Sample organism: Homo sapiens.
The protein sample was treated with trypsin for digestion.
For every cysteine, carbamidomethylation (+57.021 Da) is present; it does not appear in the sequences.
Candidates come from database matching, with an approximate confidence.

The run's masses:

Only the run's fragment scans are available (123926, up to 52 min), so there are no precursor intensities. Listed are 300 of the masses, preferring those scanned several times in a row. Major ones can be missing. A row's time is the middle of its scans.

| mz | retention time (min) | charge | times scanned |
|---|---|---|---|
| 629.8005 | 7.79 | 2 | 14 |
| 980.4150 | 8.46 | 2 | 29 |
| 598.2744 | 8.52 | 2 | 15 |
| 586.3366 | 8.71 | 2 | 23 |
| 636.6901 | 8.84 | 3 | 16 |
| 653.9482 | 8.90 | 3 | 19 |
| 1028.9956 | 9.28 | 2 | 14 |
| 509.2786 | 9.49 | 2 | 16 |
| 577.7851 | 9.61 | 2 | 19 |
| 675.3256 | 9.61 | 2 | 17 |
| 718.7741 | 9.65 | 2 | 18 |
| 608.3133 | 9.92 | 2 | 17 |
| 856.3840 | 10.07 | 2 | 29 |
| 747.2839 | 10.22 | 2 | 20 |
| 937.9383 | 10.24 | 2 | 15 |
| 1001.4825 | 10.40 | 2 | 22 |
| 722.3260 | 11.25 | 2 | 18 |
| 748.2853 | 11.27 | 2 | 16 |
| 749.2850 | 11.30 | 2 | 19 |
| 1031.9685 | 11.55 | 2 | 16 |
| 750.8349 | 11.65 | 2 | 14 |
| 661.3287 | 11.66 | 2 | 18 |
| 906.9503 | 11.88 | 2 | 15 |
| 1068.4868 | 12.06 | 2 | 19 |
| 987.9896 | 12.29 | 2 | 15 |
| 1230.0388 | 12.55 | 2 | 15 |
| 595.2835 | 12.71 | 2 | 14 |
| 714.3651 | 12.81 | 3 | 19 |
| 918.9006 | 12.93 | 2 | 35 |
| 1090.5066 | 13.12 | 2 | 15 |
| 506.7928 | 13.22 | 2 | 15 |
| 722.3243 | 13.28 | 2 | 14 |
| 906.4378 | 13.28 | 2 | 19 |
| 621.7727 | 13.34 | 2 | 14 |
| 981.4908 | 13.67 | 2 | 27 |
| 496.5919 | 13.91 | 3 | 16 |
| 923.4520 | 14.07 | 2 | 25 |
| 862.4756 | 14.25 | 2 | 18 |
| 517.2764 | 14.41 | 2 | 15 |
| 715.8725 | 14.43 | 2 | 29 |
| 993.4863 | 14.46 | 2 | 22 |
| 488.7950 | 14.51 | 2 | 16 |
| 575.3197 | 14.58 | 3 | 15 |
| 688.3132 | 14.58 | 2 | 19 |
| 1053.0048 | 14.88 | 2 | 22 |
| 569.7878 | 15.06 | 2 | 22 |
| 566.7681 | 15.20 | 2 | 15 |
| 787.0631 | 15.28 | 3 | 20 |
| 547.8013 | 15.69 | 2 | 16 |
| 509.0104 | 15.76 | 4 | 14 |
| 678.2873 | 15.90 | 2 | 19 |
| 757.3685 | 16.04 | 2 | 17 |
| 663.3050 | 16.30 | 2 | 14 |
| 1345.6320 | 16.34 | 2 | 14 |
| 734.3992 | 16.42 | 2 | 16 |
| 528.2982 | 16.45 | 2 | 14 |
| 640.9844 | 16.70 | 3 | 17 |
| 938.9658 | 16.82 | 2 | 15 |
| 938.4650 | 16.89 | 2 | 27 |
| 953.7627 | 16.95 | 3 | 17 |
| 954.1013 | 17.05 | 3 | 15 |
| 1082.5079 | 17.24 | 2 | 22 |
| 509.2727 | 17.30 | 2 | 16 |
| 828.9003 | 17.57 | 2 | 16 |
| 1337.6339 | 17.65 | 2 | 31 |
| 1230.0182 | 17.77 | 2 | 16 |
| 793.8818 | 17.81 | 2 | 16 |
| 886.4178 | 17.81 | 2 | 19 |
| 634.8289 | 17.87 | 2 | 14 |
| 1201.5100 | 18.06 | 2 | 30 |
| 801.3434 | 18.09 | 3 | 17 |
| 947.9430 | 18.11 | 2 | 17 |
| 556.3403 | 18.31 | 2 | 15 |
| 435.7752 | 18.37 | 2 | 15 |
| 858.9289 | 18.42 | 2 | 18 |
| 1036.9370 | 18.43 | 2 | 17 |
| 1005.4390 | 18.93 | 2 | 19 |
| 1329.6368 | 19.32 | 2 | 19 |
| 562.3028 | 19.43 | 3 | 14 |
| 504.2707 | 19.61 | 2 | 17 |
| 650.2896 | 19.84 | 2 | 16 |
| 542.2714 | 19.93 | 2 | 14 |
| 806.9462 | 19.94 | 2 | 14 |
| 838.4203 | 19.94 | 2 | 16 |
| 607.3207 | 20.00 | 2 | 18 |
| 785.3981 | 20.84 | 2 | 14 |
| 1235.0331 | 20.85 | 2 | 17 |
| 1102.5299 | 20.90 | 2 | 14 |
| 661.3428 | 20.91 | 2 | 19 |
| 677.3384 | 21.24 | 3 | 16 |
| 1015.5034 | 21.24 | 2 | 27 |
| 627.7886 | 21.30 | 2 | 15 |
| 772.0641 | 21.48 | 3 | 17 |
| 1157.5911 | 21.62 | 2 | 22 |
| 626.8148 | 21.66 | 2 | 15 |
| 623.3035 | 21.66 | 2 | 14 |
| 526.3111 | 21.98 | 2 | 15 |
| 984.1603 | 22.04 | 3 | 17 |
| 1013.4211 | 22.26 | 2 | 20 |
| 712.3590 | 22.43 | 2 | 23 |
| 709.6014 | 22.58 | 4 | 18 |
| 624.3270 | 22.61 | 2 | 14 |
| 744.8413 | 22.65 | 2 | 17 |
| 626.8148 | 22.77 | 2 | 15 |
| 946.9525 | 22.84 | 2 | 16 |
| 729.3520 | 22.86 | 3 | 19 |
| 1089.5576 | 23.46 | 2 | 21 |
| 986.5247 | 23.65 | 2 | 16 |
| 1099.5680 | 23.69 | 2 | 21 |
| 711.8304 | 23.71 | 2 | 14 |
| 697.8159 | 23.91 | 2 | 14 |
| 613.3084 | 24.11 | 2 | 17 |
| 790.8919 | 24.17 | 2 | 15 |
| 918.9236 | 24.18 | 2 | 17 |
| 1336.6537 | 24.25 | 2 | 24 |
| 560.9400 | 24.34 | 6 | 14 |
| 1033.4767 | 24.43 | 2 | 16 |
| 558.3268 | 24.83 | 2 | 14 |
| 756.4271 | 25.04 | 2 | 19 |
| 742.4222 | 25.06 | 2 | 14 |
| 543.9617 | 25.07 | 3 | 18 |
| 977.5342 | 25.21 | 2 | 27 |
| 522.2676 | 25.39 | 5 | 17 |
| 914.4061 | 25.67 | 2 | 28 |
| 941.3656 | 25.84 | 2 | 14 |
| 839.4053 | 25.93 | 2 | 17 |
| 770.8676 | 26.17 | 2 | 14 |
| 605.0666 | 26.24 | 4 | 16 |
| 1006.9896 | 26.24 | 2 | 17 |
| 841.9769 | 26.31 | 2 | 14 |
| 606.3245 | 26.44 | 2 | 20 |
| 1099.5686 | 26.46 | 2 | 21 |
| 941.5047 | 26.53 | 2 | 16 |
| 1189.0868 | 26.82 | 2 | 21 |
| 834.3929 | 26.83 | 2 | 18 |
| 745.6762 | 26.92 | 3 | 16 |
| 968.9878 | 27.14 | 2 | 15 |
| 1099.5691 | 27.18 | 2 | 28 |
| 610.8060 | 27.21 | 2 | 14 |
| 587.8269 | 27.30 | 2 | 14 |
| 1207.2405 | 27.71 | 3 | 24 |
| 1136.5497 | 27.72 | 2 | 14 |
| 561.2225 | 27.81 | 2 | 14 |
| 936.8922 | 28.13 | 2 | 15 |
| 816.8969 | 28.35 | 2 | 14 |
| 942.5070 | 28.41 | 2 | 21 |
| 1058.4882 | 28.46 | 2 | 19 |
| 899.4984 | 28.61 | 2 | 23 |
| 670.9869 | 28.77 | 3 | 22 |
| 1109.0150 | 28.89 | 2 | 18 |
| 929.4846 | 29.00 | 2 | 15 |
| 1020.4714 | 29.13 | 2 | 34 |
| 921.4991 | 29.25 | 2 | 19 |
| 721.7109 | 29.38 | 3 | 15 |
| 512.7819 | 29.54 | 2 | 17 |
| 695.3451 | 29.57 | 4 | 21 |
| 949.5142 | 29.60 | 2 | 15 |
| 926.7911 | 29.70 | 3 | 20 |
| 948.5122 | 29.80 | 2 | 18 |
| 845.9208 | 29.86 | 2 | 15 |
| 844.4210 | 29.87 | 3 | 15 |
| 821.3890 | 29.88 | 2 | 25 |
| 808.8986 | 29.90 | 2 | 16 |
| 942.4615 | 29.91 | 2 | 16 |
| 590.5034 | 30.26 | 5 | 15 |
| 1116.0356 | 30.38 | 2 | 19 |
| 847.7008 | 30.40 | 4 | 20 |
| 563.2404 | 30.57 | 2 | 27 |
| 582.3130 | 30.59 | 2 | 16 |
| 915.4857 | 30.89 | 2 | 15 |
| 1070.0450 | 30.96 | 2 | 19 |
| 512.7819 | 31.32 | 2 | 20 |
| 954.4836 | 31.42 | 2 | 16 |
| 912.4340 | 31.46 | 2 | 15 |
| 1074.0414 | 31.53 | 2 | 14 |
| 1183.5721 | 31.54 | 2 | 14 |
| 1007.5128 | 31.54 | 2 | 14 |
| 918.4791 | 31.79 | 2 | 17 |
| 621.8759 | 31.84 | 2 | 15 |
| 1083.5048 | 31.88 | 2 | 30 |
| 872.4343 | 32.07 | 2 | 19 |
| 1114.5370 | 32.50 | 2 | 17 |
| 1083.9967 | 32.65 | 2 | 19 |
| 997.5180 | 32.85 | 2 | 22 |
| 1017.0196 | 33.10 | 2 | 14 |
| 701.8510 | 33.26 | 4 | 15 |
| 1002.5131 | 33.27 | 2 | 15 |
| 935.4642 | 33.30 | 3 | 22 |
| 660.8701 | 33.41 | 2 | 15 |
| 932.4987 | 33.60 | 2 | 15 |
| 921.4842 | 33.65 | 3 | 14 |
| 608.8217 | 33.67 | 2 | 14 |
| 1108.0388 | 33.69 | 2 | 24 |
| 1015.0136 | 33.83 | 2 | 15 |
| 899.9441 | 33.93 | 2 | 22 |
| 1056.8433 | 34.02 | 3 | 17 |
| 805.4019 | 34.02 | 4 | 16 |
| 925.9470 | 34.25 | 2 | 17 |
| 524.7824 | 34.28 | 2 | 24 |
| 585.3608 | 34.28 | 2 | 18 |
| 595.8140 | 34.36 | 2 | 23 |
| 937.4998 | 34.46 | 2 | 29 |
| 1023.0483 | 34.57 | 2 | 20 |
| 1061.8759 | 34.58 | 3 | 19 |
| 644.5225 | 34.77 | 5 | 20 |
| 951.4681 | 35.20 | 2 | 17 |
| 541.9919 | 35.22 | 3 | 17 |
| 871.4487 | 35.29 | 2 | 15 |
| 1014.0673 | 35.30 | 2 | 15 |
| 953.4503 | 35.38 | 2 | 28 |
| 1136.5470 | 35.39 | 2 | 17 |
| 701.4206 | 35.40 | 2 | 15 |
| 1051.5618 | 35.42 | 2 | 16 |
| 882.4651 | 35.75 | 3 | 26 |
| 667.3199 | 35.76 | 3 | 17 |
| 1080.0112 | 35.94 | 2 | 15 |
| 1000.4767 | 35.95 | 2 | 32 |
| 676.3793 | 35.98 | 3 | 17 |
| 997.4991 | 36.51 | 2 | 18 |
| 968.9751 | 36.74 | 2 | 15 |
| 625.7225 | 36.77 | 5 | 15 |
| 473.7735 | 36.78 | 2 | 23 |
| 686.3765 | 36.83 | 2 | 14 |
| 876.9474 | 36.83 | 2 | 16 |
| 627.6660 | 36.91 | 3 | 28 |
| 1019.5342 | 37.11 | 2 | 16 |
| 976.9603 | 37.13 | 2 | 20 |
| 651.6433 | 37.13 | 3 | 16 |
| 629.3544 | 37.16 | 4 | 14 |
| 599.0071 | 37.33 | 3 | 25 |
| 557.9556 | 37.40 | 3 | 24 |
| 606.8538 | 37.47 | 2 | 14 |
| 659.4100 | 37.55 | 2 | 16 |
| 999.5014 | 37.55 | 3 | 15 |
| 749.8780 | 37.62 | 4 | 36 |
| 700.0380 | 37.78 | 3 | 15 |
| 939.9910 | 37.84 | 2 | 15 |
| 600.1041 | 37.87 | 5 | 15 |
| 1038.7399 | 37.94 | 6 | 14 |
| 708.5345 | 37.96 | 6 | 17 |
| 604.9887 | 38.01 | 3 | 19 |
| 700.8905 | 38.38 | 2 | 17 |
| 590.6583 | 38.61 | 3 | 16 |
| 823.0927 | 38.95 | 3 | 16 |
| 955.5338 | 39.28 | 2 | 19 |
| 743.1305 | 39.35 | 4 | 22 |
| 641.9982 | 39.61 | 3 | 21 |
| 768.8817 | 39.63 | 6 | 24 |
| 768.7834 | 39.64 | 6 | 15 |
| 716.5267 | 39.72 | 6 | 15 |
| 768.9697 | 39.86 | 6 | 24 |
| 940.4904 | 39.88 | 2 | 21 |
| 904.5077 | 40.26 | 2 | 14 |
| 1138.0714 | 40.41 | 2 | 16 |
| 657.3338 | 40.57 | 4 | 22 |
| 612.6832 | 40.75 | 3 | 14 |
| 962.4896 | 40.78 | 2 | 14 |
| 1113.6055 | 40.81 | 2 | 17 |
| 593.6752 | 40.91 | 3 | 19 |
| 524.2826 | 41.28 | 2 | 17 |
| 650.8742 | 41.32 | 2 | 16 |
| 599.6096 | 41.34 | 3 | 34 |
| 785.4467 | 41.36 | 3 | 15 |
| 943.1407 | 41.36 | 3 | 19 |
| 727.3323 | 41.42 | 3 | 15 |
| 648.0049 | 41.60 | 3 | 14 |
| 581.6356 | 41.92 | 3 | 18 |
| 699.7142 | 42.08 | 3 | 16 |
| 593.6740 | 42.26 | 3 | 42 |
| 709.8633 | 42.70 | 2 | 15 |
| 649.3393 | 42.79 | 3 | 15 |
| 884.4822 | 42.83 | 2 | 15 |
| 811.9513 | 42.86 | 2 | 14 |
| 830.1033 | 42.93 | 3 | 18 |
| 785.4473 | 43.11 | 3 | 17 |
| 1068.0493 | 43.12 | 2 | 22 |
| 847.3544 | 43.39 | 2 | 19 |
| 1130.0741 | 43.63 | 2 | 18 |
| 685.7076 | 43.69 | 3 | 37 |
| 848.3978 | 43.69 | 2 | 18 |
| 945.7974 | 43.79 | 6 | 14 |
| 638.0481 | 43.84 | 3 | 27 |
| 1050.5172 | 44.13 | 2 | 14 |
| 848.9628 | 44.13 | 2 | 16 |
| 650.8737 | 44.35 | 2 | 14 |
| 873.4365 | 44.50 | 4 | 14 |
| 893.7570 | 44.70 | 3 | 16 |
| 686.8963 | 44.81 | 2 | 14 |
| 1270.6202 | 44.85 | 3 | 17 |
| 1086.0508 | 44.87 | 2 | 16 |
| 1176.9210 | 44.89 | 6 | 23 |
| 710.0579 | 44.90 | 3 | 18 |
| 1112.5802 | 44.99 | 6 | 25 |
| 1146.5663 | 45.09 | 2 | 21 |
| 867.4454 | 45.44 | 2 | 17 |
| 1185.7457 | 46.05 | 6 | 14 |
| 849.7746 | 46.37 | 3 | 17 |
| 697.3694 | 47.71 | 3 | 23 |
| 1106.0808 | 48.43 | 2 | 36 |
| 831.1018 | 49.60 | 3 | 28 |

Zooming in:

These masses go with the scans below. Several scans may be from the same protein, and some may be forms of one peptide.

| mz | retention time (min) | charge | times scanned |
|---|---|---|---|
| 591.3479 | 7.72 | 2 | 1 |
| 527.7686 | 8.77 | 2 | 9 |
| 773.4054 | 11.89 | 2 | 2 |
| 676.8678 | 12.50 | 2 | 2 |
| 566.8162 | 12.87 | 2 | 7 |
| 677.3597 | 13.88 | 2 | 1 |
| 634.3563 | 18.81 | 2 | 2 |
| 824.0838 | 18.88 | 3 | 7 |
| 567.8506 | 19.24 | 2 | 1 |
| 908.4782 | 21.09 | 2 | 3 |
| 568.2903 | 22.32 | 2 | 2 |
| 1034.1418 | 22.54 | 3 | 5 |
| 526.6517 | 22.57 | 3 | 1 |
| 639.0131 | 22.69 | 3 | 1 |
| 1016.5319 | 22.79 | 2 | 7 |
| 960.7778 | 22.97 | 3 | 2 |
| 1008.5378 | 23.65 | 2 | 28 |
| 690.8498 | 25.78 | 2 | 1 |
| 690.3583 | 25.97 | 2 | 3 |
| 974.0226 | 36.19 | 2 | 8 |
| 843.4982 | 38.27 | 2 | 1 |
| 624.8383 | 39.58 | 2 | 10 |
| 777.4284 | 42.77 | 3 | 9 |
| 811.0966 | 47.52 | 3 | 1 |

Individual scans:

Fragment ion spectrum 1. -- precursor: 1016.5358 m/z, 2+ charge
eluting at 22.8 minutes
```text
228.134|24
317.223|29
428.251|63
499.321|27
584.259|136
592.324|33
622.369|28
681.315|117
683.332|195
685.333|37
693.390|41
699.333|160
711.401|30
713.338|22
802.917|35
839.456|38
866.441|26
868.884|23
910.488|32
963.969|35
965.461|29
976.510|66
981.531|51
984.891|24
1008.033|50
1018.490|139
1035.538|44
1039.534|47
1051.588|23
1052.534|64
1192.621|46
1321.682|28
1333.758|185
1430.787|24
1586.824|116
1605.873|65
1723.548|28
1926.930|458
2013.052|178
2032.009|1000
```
Peak identities:
699.333 y6+
1321.682 y14+
802.917 y17++ +PSV
428.251 b4+
711.401 b7+ +PSV
839.456 b9+ +GA
910.488 b10+ +A
981.531 b11+ +A
1333.758 b15+
1430.787 b16+ +P
1586.824 y17-H2O+
693.390 b7-H2O+
1008.033 prec-NH3++
228.134 internal VGA
Best candidate: TVVQPSVGAAAGPVVPPCP(ox)GR (0.35)
From: Alpha-2-HS-glycoprotein (AHSG, P02765), if the peptide is right

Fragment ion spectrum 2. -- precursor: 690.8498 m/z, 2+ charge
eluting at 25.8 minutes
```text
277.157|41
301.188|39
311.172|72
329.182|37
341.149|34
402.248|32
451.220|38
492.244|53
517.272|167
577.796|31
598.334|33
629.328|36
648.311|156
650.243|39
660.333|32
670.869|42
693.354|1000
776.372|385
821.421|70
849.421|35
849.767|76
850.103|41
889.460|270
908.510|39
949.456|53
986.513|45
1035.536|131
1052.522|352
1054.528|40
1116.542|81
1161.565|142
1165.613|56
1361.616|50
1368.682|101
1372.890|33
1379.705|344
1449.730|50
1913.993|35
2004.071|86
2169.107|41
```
Peak identities:
402.248 y3+ +NLR
517.272 y4+ +N(deam)
648.311 y5+ +M
776.372 y6+ +Q
889.460 y7+ +L
1052.522 y8+ +Y
1165.613 y9+ +L
329.182 b3+ +NTL
492.244 b4+ +Y
311.172 b3-H2O+
301.188 a3+
Best candidate: NTLYLQMN(deam)NLR (0.95)
From: Probable non-functional immunoglobulin heavy variable 3-38 (IGHV3-38, A0A0C4DH36)

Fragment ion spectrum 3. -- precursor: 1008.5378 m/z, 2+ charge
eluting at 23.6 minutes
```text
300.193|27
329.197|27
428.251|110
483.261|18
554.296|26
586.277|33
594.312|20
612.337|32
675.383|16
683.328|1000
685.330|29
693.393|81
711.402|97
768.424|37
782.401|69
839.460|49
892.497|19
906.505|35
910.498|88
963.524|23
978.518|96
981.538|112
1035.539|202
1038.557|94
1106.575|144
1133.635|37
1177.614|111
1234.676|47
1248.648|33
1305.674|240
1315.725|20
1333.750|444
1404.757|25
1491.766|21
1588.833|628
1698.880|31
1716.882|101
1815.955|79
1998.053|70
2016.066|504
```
Peak identities:
329.197 y3+ +PGR
586.277 y5+ +PC
683.328 y6+ +P
782.401 y7+ +V
978.518 y9+ +PV
1035.539 y10+ +G
1106.575 y11+ +A
1177.614 y12+ +A
1248.648 y13+ +A
1305.674 y14+ +G
1491.766 y16+ +SV
1588.833 y17+ +P
1716.882 y18+ +Q
1815.955 y19+ +V
300.193 b3+ +TVV
428.251 b4+ +Q
612.337 b6+ +PS
711.402 b7+ +V
768.424 b8+ +G
839.460 b9+ +A
910.498 b10+ +A
981.538 b11+ +A
1038.557 b12+ +G
1234.676 b14+ +PV
1333.750 b15+ +V
1698.880 y18-H2O+
693.393 b7-H2O+
892.497 b10-H2O+
963.524 b11-H2O+
1315.725 b15-H2O+
2016.066 prec+
Best candidate: TVVQPSVGAAAGPVVPPCPGR (0.99)
From: Alpha-2-HS-glycoprotein (AHSG, P02765)

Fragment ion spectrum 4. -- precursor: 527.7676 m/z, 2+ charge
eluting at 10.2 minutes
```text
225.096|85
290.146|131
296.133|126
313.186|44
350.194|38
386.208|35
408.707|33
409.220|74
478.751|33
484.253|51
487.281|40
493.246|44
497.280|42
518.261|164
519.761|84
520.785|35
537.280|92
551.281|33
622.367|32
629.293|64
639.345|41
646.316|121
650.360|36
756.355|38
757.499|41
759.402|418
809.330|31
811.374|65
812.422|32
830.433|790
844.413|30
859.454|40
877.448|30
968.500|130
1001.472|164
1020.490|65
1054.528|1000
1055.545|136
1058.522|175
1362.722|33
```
Peak identities: -
Best candidate: none found

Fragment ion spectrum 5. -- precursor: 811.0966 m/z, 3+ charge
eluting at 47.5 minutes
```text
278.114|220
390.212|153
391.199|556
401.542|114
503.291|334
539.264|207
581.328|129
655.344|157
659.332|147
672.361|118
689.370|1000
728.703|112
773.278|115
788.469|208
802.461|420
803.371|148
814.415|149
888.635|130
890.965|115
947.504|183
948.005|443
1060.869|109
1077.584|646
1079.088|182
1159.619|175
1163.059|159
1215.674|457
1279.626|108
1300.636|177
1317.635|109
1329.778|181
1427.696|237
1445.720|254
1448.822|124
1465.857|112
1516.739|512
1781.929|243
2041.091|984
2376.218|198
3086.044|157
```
Peak identities:
390.212 y3+ +SQR
503.291 y4+ +L
689.370 y5+ +W
802.461 y6+ +I
1215.674 y10+
890.965 y15++
947.504 y16++ +I
2041.091 y17+ +F
1077.584 y18++ +I
278.114 b2+ +(carb)-AY
391.199 b3+ +I
1317.635 b11+
659.332 b11++
1445.720 b12+ +Q
1516.739 b13+ +A
1448.822 y12-NH3+
1427.696 b12-H2O+
Best candidate: (carb)-AYIFIDEAHITQALIWLSQR (0.85)
From: Alpha-2-macroglobulin (A2M, P01023)

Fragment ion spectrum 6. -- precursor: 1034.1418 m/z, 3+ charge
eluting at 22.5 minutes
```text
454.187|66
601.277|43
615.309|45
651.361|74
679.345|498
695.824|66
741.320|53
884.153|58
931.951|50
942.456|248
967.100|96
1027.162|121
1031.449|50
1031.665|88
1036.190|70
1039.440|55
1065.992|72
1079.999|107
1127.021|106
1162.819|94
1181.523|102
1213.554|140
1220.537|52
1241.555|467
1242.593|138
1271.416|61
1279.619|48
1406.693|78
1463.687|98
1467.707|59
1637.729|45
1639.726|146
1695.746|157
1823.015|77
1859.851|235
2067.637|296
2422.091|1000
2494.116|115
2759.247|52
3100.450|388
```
Peak identities:
942.456 y10+
1241.555 y13+ +P(ox)GE
1637.729 y17+
2422.091 y25+
679.345 b8+
1406.693 b15+
1463.687 b16+ +G
1859.851 b20+
Best candidate: GLP(ox)GPP(ox)GAP(ox)GPQGFQGPP(ox)GEP(ox)GEP(ox)GASGPMGPR (0.30)
From: Collagen alpha-1(I) chain (COL1A1, P02452), if the peptide is right

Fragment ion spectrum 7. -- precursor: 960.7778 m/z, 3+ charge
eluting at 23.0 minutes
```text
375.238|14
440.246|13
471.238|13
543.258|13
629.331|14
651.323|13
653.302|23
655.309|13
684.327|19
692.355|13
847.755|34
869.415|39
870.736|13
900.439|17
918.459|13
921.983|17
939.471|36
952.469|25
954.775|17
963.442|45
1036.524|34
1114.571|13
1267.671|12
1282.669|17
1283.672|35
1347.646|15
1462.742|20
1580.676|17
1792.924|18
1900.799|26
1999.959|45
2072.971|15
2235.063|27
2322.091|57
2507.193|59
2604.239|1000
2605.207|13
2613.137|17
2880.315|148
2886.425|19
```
Peak identities:
375.238 y3+ +SLR
684.327 y11++
2235.063 y19+
2322.091 y20+ +S
2507.193 y22+ +GQ
2604.239 y23+ +P
954.775 prec-H2O+++
Best candidate: FEPGQSYAGVVQYSHSQM(ox)QEHVSLR (0.25)
From: Collagen alpha-1(VI) chain (COL6A1, P12109), if the peptide is right

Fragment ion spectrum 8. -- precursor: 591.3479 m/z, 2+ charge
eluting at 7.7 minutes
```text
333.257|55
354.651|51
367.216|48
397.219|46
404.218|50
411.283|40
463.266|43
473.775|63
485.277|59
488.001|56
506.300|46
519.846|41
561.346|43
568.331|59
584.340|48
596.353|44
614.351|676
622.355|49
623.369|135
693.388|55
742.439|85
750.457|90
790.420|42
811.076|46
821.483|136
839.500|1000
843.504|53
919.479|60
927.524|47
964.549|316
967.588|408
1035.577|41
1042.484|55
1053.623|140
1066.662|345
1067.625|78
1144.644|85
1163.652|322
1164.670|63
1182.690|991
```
Peak identities:
404.218 y4+
614.351 y6+ +PI
742.439 y7+ +K
839.500 y8+ +P
967.588 y9+ +K
1066.662 y10+ +V
964.549 b9+
1035.577 b10+ +A
821.483 y8-H2O+
473.775 b9-H2O++
622.355 internal PKPIAD
Best candidate: DVKPKPIADAK (0.99)
From: Microtubule-associated protein 4 (MAP4, P27816)

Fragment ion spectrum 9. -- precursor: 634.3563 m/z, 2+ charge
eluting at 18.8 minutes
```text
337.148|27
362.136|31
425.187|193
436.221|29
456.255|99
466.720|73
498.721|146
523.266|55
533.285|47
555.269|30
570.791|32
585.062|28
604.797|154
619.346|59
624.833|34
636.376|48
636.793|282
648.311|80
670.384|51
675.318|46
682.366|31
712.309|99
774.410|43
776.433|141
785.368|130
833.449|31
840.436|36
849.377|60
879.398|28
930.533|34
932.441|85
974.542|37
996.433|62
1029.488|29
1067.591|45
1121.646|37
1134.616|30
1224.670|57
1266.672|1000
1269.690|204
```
Peak identities:
776.433 y7+
1067.591 y9+ +YK
774.410 b7+
974.542 b9+ +TV
Best candidate: SIYKPGQTVKF (0.75)
From: Alpha-2-macroglobulin (A2M, P01023), if the peptide is right

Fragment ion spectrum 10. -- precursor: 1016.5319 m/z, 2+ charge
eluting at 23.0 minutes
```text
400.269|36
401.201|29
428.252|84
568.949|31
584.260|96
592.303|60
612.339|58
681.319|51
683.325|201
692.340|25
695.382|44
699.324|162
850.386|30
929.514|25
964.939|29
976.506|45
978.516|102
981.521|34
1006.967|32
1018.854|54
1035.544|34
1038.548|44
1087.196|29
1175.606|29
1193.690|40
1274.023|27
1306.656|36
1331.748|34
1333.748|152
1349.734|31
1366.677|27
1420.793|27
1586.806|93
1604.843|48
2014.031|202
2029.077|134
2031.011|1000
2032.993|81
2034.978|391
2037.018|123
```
Peak identities:
699.324 y6+
1604.843 y17+
428.252 b4+
612.339 b6+ +PS
981.521 b11+
1038.548 b12+ +G
1333.748 b15+ +PVV
1586.806 y17-H2O+
Best candidate: TVVQPSVGAAAGPVVPPCP(ox)GR (0.25)
From: Alpha-2-HS-glycoprotein (AHSG, P02765), if the peptide is right

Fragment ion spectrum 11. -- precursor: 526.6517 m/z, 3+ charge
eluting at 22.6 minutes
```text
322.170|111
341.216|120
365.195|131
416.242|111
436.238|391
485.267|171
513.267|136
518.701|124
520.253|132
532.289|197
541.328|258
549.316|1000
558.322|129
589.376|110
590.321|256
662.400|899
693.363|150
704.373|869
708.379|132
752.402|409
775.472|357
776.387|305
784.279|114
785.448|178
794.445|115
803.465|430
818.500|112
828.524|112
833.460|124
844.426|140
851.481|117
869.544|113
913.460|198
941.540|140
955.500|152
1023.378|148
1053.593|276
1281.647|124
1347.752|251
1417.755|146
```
Peak identities:
803.465 y7+
365.195 b3+ +NLH
549.316 b5+ +AL
662.400 b6+ +I
785.448 y7-H2O+
532.289 b5-NH3+
Best candidate: NLHALILVN(deam)NKISK (0.70); alternatively NLHALILVNN(deam)KISK (0.15)
From: Decorin (DCN, P07585)

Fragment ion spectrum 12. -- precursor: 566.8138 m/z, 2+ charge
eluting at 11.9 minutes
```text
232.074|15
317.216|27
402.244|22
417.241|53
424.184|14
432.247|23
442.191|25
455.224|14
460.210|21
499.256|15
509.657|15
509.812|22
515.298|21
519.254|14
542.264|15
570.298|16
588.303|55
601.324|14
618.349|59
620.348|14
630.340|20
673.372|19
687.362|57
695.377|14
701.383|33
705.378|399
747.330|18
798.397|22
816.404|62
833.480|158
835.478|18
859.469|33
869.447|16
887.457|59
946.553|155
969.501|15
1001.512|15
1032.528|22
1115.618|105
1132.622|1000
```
Peak identities:
317.216 y3+ +AVK
432.247 y4+ +D
618.349 y6+ +SV
705.378 y7+ +S
833.480 y8+ +K
417.241 y8++
946.553 y9+ +L
701.383 b7+
816.404 b8+ +D
887.457 b9+ +A
601.324 y6-NH3+
687.362 y7-H2O+
798.397 b8-H2O+
869.447 b9-H2O+
969.501 b10-NH3+
1132.622 prec+
Best candidate: DALKSSVDAVK (0.99)
From: Collagen alpha-1(VI) chain (COL6A1, P12109)

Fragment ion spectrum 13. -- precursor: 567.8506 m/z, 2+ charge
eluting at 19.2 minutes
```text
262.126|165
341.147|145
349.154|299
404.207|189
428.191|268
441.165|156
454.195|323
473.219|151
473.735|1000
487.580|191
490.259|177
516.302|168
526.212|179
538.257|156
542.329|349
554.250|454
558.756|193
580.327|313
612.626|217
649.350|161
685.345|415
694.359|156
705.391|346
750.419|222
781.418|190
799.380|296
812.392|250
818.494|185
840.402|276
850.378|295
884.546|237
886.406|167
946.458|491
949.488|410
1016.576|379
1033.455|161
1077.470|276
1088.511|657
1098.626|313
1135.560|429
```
Peak identities:
884.546 y8+
Best candidate: LHALILVNNK (0.40)
From: Decorin (DCN, P07585), if the peptide is right

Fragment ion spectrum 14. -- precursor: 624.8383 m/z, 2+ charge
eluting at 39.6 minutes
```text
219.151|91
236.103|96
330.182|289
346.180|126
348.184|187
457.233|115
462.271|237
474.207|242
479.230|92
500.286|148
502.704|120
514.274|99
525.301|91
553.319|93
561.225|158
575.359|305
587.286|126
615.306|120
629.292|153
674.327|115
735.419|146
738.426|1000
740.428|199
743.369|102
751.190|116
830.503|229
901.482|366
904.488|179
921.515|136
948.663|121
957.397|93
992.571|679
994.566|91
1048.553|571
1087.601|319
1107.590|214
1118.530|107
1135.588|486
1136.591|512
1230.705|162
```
Peak identities:
462.271 y4+
575.359 y5+ +L
738.426 y6+ +Y
901.482 y7+ +Y
1048.553 y8+ +F
1135.588 y9+ +S
674.327 b5+
330.182 b3-H2O+
587.286 internal FYYL
1136.591 y9+ M+1
Best candidate: LSFYYLIMAK (0.99)
From: Alpha-2-macroglobulin (A2M, P01023)

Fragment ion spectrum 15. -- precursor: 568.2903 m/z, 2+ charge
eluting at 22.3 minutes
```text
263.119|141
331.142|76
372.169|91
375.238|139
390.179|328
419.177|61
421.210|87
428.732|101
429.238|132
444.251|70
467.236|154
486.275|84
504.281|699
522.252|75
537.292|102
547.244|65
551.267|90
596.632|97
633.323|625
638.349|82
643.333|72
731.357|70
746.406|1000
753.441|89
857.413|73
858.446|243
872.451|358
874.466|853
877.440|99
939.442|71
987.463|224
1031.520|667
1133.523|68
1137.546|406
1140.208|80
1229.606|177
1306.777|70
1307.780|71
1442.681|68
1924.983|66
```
Peak identities:
375.238 y3+ +ISR
504.281 y4+ +E
633.323 y5+ +E
746.406 y6+ +L
874.466 y7+ +Q
390.179 b3+ +NFQ
486.275 y4-H2O+
428.732 y7-H2O++
372.169 b3-H2O+
857.413 b7-NH3+
Best candidate: NFQLEEISR (0.99)
From: Alpha-2-HS-glycoprotein (AHSG, P02765)

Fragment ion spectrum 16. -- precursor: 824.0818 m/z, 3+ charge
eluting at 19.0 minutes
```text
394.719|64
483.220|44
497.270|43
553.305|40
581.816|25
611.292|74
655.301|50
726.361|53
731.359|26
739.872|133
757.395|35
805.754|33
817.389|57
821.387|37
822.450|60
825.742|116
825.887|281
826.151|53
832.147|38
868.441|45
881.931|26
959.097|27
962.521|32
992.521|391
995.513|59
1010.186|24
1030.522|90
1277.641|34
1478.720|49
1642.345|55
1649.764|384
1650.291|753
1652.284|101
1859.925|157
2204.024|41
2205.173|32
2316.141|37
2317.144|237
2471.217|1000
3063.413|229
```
Peak identities:
822.450 y8+
992.521 y10+ +P(ox)G
553.305 y11++ +L
581.816 y12++ +G
2316.141 y25+
483.220 b6+
1478.720 b17+
739.872 b17++
731.359 b17-NH3++
Best candidate: GPP(ox)GSAGAP(ox)GKDGLNGLP(ox)GP(ox)IGPP(ox)GPR (0.10); alternatively GPP(ox)GSAGAP(ox)GKDGLNGLP(ox)GPIGP(ox)P(ox)GPR (0.10); alternatively GPP(ox)GSAGAP(ox)GKDGLNGLP(ox)GPIGPP(ox)GP(ox)R (0.10)
From: Collagen alpha-1(I) chain (COL1A1, P02452), if the peptide is right

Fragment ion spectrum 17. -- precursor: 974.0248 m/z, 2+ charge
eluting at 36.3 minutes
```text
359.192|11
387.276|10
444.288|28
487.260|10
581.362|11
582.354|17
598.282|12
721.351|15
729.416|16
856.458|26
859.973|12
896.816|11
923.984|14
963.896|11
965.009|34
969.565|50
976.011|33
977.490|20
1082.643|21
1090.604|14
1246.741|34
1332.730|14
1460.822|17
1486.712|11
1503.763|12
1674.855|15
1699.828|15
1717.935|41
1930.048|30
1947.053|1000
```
Peak identities:
387.276 y3+ +LVR
444.288 y4+ +G
581.362 y5+ +H
969.565 y8+ +LQF
1082.643 y9+ +L
1332.730 y11+ +SY
1460.822 y12+ +Q
1717.935 y15+ +SGL
487.260 b5+
1503.763 b13+
598.282 b6-NH3+
1486.712 b13-NH3+
965.009 prec-H2O++
1947.053 prec+
Best candidate: TQSGLQSYLLQFHGLVR (0.99)
From: Endothelial protein C receptor (PROCR, Q9UNN8)

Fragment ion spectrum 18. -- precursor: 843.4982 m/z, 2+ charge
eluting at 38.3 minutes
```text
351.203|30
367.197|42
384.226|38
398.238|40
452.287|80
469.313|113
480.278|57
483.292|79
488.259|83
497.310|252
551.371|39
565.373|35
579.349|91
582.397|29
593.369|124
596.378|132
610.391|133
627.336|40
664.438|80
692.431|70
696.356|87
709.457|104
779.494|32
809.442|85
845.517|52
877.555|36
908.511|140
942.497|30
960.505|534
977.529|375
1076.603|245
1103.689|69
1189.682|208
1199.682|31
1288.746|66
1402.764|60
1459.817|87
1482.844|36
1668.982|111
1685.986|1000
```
Peak identities:
977.529 y10+
1189.682 y12+ +VL
384.226 b4+
497.310 b5+ +I
596.378 b6+ +V
709.457 b7+ +L
960.505 y10-NH3+
367.197 b4-NH3+
480.278 b5-NH3+
579.349 b6-NH3+
692.431 b7-NH3+
1103.689 b12-NH3+
1288.746 b14-NH3+
469.313 a5+
1685.986 prec+
398.238 internal GNII
Best candidate: VGNIIVLIVAGAGQFSK (0.65)
From: Solute carrier family 15 member 1 (SLC15A1, P46059), if the peptide is right

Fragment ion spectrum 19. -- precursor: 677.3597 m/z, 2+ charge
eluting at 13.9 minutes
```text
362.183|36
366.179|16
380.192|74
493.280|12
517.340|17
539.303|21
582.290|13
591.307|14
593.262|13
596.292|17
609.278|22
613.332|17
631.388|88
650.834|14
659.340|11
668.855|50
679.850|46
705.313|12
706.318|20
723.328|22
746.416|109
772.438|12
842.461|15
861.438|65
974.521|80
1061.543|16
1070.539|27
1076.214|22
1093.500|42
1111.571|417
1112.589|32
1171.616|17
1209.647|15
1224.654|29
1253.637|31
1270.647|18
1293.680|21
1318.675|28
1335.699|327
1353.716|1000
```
Peak identities:
517.340 y4+
631.388 y5+ +N
746.416 y6+ +N(deam)
861.438 y7+ +D
974.521 y8+ +L
1111.571 y9+ +H
1224.654 y10+ +L
380.192 b3+ +ELH
493.280 b4+ +L
723.328 b6+ +DN(deam)
362.183 b3-H2O+
705.313 b6-H2O+
706.318 b6-NH3+
1061.543 b9-NH3+
668.855 prec-NH3++
Best candidate: ELHLDN(deam)NKLTR (0.99)
From: Decorin (DCN, P07585)

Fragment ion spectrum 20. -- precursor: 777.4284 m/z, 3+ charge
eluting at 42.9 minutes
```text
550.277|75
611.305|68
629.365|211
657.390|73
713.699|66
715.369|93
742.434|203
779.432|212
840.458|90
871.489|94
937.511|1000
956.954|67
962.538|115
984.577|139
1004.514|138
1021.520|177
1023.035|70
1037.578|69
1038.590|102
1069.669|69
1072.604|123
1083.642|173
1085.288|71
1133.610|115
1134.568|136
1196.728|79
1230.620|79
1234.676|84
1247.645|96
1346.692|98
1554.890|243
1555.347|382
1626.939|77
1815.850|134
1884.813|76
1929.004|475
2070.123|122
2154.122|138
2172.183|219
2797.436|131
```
Peak identities:
629.365 y6+
742.434 y7+ +L
871.489 y8+ +E
984.577 y9+ +I
1083.642 y10+ +V
1196.728 y11+ +I
1134.568 b10+
1247.645 b11+ +I
1346.692 b12+ +V
1230.620 b11-NH3+
Best candidate: KVTFN(deam)GLNQMIVIELGTNPLK (0.70); alternatively KVTFNGLN(deam)QMIVIELGTNPLK (0.15)
From: Decorin (DCN, P07585)

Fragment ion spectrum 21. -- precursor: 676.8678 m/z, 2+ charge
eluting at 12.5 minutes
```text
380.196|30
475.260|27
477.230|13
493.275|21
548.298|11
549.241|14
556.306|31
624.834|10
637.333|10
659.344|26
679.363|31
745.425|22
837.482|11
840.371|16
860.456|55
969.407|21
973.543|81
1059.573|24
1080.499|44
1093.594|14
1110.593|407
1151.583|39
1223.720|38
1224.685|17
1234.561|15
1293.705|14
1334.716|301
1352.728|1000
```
Compared with scan 19, the neutral mass is about 0.98 Da lighter. The peaks in common include scan 19's b3+ and b4+. Shifted by that mass: scan 19's y6+ to 745.425, y7+ to 860.456, y8+ to 973.543, y9+ to 1110.593.
Peak identities:
745.425 y6+
860.456 y7+ +D
973.543 y8+ +L
1110.593 y9+ +H
380.196 b3+ +ELH
493.275 b4+ +L
1093.594 y9-NH3+
475.260 b4-H2O+
1059.573 b9-H2O+
1352.728 prec+
Best candidate: ELHLDNNKLTR (0.90)
From: Decorin (DCN, P07585)

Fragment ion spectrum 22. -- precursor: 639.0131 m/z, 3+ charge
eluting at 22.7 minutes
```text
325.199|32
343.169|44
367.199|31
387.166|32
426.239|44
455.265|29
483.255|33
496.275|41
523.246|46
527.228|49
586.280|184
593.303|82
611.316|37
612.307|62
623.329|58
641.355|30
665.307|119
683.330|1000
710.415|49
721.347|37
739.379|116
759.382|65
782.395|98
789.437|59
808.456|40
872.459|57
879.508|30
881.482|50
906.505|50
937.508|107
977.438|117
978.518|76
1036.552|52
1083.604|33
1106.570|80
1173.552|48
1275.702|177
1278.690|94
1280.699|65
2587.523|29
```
Compared with scan 3, the neutral mass is about 101.04 Da lighter. Shared peaks include that scan's y5+, y6+, y7+, y9+ and y11+. Moved by the same mass: scan 3's b12+ to 937.508 (b11+ here).
Peak identities:
586.280 y5+
683.330 y6+ +P
782.395 y7+ +V
978.518 y9+ +PV
1106.570 y11+ +AG
937.508 b11+
483.255 internal PSVGAA
Best candidate: VVQPSVGAAAGPVVPPCPGR (0.90)
From: Alpha-2-HS-glycoprotein (AHSG, P02765)

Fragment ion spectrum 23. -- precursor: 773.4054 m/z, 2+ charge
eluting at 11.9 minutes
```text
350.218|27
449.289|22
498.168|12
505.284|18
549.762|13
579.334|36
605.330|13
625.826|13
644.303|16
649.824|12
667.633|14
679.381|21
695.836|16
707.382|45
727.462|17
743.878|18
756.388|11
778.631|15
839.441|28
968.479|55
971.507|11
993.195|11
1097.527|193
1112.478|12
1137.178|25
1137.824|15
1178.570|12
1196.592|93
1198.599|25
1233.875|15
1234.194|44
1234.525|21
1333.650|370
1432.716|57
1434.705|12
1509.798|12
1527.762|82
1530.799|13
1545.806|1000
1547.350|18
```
Peak identities:
605.330 y5+
839.441 y7+ +PH
968.479 y8+ +E
1097.527 y9+ +E
1196.592 y10+ +V
1333.650 y11+ +H
1432.716 y12+ +V
350.218 b3+ +LVH
449.289 b4+ +V
707.382 b6+ +EE
1178.570 y10-H2O+
679.381 a6+
1545.806 prec+
Best candidate: LVHVEEPHTETVR (0.99)
From: Alpha-2-macroglobulin (A2M, P01023)

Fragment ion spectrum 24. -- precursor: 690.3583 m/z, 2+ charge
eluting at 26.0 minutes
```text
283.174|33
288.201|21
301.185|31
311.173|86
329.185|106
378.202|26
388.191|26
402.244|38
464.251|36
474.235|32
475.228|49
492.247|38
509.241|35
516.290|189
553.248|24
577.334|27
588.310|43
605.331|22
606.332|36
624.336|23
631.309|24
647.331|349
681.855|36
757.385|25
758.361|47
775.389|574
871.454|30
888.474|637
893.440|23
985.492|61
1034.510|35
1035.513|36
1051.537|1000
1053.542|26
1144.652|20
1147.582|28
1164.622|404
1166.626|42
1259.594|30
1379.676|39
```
Against scan 2, the neutral mass is about 0.98 Da lighter. Shared peaks include scan 2's b3+, b4+ and y3+. Moved by the same mass: that scan's y4+ to 516.290, y5+ to 647.331, y6+ to 775.389, y7+ to 888.474, y8+ to 1051.537.
Peak identities:
288.201 y2+ +LR
402.244 y3+ +N
516.290 y4+ +N
647.331 y5+ +M
775.389 y6+ +Q
888.474 y7+ +L
1051.537 y8+ +Y
1164.622 y9+ +L
329.185 b3+ +NTL
492.247 b4+ +Y
605.331 b5+ +L
758.361 y6-NH3+
871.454 y7-NH3+
1034.510 y8-NH3+
624.336 y10-H2O++
311.173 b3-H2O+
474.235 b4-H2O+
588.310 b5-NH3+
301.185 a3+
464.251 a4+
577.334 a5+
378.202 internal TLY
1035.513 y8-NH3+ M+1
Best candidate: NTLYLQMNNLR (0.99)
From: Probable non-functional immunoglobulin heavy variable 3-38 (IGHV3-38, A0A0C4DH36)

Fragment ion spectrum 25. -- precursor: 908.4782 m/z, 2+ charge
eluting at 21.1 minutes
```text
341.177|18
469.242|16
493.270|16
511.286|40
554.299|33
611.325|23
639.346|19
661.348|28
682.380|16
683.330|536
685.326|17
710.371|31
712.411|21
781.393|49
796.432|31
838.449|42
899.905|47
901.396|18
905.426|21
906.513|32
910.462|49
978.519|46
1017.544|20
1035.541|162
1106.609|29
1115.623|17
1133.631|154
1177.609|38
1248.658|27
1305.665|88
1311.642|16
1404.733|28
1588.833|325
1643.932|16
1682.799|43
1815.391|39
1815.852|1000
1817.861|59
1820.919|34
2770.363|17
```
Compared with scan 22, this peptide measures about 99.08 Da lighter. Recurring here: that scan's y6+ and y9+. Shifted by that mass: that scan's b11+ to 838.449 (b10+ here).
Peak identities:
683.330 y6+
978.519 y9+ +PVV
1035.541 y10+ +G
1177.609 y12+ +AA
1248.658 y13+ +A
1305.665 y14+ +G
1404.733 y15+ +V
1588.833 y17+ +PS
511.286 b5+
639.346 b7+ +GA
710.371 b8+ +A
838.449 b10+ +AG
1133.631 b13+ +PVV
493.270 b5-H2O+
1017.544 b12-NH3+
1115.623 b13-H2O+
Best candidate: VQPSVGAAAGPVVPPCPGR (0.99)
From: Alpha-2-HS-glycoprotein (AHSG, P02765)

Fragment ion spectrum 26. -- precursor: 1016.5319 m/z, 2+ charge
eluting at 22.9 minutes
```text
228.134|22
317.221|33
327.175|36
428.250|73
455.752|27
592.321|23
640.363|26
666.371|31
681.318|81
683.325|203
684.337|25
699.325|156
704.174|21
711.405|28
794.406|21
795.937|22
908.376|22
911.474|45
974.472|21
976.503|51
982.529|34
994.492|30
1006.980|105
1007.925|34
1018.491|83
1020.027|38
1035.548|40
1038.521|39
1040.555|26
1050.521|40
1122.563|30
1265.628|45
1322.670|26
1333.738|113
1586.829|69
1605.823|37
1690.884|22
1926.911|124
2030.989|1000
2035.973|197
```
Peak identities:
699.325 y6+
1122.563 y11+
428.250 b4+
711.405 b7+ +PSV
1333.738 b15+
327.175 y3-H2O+
1586.829 y17-H2O+
794.406 y17-NH3++
Best candidate: TVVQPSVGAAAGPVVPPCP(ox)GR (0.35)
From: Alpha-2-HS-glycoprotein (AHSG, P02765), if the peptide is right

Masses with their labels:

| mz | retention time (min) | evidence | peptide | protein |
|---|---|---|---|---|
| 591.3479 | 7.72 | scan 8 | DVKPKPIADAK | MAP4 |
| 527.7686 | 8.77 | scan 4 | no label | - |
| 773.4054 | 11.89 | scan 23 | LVHVEEPHTETVR | A2M |
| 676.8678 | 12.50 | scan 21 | ELHLDNNKLTR | DCN |
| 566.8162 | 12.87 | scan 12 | DALKSSVDAVK | COL6A1 |
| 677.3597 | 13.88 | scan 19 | ELHLDN(deam)NKLTR | DCN |
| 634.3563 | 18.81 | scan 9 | SIYKPGQTVKF (uncertain) | A2M, if the peptide is right |
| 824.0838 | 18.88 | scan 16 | GPP(ox)GSAGAP(ox)GKDGLNGLP(ox)GP(ox)IGPP(ox)GPR (only a guess) | COL1A1, if the peptide is right |
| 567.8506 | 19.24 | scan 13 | LHALILVNNK (only a guess) | DCN, if the peptide is right |
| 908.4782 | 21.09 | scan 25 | VQPSVGAAAGPVVPPCPGR | AHSG |
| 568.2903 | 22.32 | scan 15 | NFQLEEISR | AHSG |
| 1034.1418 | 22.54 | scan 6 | GLP(ox)GPP(ox)GAP(ox)GPQGFQGPP(ox)GEP(ox)GEP(ox)GASGPMGPR (only a guess) | COL1A1, if the peptide is right |
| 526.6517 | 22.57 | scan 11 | NLHALILVN(deam)NKISK (site uncertain) | DCN |
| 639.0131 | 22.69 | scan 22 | VVQPSVGAAAGPVVPPCPGR | AHSG |
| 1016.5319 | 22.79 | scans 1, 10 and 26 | TVVQPSVGAAAGPVVPPCP(ox)GR (only a guess) | AHSG, if the peptide is right |
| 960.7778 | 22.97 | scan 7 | FEPGQSYAGVVQYSHSQM(ox)QEHVSLR (only a guess) | COL6A1, if the peptide is right |
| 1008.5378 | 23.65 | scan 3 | TVVQPSVGAAAGPVVPPCPGR | AHSG |
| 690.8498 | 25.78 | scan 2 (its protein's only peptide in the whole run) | NTLYLQMN(deam)NLR | IGHV3-38 (rests on one peptide) |
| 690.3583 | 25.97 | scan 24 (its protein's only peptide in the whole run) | NTLYLQMNNLR | IGHV3-38 (rests on one peptide) |
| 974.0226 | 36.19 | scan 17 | TQSGLQSYLLQFHGLVR | PROCR |
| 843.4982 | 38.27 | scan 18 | VGNIIVLIVAGAGQFSK (uncertain) | SLC15A1, if the peptide is right |
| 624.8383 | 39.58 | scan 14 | LSFYYLIMAK | A2M |
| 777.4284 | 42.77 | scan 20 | KVTFN(deam)GLNQMIVIELGTNPLK (site uncertain) | DCN |
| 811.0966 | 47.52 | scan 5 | (carb)-AYIFIDEAHITQALIWLSQR | A2M |

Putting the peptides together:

- Scans 3, 15, 22 and 25: 4 peptides of Alpha-2-HS-glycoprotein (AHSG, P02765). These scans cover residues 179-187 and 341-361 of its 367 residues. Scans 1, 10 and 26 may belong here too.
- Scans 5, 14 and 23: 3 peptides of Alpha-2-macroglobulin (A2M, P01023). These scans cover residues 493-502, 720-732 and 1054-1073 of its 1474 residues. Scan 9 may belong here too.
- Scans 11, 19, 20 and 21: 3 peptides of Decorin (DCN, P07585). These scans cover residues 106-119, 167-187 and 273-283 of its 359 residues. Scan 13 may belong here too.